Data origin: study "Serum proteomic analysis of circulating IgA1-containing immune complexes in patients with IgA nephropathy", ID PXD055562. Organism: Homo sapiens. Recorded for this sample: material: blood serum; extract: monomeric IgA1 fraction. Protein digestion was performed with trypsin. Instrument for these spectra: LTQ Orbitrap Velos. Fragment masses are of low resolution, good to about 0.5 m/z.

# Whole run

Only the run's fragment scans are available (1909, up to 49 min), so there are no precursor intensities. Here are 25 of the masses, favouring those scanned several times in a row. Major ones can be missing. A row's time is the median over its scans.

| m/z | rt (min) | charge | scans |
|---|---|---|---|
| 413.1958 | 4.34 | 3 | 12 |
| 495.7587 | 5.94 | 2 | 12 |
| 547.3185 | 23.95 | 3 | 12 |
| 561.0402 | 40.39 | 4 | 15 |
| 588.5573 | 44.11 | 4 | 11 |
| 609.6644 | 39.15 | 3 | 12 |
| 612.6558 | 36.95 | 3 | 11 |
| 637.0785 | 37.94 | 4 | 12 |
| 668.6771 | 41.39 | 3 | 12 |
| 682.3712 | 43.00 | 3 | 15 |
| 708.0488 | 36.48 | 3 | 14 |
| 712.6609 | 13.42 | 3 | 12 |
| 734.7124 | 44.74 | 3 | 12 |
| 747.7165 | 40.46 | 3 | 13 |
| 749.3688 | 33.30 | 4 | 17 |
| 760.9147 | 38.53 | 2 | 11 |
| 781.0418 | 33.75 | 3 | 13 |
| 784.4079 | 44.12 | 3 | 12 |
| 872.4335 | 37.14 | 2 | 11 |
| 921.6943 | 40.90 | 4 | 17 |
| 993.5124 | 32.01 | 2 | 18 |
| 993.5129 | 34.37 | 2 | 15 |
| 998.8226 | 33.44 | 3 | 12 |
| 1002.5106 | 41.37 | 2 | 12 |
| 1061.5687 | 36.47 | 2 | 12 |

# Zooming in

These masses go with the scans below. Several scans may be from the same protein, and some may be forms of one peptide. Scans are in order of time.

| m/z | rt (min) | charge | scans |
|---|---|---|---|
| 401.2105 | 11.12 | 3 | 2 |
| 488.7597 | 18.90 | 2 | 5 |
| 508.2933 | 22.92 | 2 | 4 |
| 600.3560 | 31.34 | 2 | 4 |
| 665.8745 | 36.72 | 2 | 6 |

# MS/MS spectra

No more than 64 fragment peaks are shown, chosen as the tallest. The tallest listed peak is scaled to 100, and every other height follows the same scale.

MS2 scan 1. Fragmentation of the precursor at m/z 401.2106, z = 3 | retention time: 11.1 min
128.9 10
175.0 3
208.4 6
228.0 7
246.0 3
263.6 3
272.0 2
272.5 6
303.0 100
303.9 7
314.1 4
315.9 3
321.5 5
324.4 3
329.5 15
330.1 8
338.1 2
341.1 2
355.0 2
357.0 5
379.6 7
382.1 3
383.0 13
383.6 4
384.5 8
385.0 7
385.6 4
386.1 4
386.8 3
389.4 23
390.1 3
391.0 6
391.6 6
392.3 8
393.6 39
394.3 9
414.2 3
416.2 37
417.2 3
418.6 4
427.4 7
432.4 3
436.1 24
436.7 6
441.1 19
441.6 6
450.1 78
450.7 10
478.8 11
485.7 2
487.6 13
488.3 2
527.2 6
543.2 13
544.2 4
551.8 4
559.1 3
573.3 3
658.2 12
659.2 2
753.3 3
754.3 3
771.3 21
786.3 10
Peak assignments:
  416.2 y4
  771.3 y7
  450.1 y9^2+
  485.7 y10^2+
  303.0 b4
  786.3 b9
  393.6 b9^2+
  417.2 y4 isotope
Best hit: GSSAAGELLSRPG (fairly high)

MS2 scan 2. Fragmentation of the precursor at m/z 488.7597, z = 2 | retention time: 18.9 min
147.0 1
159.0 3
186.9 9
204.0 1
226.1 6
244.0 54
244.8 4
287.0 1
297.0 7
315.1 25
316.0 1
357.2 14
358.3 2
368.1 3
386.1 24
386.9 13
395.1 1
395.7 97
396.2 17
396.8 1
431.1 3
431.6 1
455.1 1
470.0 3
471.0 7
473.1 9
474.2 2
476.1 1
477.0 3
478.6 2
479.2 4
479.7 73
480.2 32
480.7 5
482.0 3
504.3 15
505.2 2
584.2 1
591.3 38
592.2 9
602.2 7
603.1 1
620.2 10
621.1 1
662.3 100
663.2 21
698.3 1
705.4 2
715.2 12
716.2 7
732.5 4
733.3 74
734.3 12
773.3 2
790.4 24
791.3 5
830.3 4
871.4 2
Peak assignments:
  504.3 y4
  591.3 y5
  662.3 y6
  733.3 y7
  431.1 y8^2+
  244.0 b2
  315.1 b3
  386.1 b4
  473.1 b5
  602.2 b6
  357.2 y3-H2O
  715.2 y7-H2O
  226.1 b2-H2O
  297.0 b3-H2O
  368.1 b4-H2O
  479.7 parent-H2O^2+
  358.3 y3-H2O isotope
  474.2 b5 isotope
  505.2 y4 isotope
  592.2 y5 isotope
  603.1 b6 isotope
  663.2 y6 isotope
  734.3 y7 isotope
Best hit: DKAASESIR (fairly high)

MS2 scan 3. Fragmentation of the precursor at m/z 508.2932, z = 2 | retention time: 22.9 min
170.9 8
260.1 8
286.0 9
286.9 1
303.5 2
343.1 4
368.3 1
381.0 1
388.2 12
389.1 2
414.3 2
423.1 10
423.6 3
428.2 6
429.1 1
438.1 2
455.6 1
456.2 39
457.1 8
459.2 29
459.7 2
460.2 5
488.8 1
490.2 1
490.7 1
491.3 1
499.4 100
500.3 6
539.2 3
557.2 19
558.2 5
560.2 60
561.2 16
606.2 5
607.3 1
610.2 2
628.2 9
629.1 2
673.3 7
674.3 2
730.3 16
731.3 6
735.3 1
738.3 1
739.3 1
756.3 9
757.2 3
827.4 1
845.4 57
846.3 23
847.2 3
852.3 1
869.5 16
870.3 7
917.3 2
Peak assignments: nothing assigned
Best hit: no peptide assigned

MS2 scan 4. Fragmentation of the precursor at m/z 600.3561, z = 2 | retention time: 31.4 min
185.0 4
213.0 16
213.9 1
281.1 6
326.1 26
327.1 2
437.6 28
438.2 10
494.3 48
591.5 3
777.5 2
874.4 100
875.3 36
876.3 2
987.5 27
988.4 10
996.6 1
Peak assignments:
  874.4 y7
  437.6 y7^2+
  987.5 y8
  494.3 y8^2+
  213.0 b2
  326.1 b3
  185.0 a2
  591.5 parent-H2O^2+
  875.3 y7 isotope
  988.4 y8 isotope
Best hit: LVLYLSELIH (low)

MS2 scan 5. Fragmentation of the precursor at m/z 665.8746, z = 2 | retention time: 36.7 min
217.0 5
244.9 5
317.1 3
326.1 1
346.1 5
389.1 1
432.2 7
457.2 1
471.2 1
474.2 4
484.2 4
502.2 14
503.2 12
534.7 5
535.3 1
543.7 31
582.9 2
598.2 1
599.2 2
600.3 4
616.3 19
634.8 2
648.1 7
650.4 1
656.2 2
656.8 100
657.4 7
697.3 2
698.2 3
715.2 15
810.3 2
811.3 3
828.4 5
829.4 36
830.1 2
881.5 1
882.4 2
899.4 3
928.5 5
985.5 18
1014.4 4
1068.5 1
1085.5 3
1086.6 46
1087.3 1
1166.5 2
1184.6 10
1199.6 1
Peak assignments:
  829.4 y7
  1086.6 y9
  543.7 y9^2+
  244.9 b2
  502.2 b4
  830.1 b7
  1184.6 b10
  811.3 y7-H2O
  217.0 a2
  474.2 a4
  656.8 parent-H2O^2+
Best hit: M[Oxidation]PQEITNKILK (low); or MP[Oxidation]QEITNKILK (very low)

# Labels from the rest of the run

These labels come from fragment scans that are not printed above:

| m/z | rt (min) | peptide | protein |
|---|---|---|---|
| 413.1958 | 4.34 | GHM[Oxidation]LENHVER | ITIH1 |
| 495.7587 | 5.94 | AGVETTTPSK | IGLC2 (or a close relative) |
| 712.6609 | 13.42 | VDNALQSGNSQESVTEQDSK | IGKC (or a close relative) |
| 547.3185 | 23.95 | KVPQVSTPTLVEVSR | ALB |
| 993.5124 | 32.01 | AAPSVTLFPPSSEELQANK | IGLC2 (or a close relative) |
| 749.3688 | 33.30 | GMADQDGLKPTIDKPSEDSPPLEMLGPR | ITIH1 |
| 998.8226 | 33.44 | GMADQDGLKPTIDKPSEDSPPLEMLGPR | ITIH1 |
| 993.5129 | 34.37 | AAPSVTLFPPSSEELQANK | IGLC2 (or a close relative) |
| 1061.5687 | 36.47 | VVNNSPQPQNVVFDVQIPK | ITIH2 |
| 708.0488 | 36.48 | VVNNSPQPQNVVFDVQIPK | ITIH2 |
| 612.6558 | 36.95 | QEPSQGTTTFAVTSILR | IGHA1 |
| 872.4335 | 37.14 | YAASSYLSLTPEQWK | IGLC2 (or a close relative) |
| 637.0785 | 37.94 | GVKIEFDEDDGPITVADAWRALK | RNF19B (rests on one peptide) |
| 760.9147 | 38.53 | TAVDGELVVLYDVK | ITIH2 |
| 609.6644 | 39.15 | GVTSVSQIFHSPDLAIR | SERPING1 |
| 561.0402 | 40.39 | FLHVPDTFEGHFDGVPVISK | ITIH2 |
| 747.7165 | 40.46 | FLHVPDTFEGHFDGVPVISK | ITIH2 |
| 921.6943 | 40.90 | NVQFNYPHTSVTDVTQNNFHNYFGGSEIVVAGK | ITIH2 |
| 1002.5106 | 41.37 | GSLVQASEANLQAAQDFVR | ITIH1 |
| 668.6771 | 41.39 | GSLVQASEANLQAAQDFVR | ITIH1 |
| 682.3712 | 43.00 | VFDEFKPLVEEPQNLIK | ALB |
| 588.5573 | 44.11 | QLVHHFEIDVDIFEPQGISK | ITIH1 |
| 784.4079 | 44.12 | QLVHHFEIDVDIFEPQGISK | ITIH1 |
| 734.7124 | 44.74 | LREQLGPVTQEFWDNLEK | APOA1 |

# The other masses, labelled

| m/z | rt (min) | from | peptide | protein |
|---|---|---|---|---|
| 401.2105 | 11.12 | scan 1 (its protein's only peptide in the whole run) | GSSAAGELLSRPG | C4orf54 (rests on one peptide) |
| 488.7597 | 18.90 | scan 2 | DKAASESIR | LYST |
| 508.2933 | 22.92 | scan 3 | not assigned | - |
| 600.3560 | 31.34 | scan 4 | LVLYLSELIH (uncertain) | LYST, if the peptide is right |
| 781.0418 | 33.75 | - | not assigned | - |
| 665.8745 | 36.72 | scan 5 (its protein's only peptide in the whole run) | M[Oxidation]PQEITNKILK (only a guess) | NR1H4, if the peptide is right (rests on one peptide) |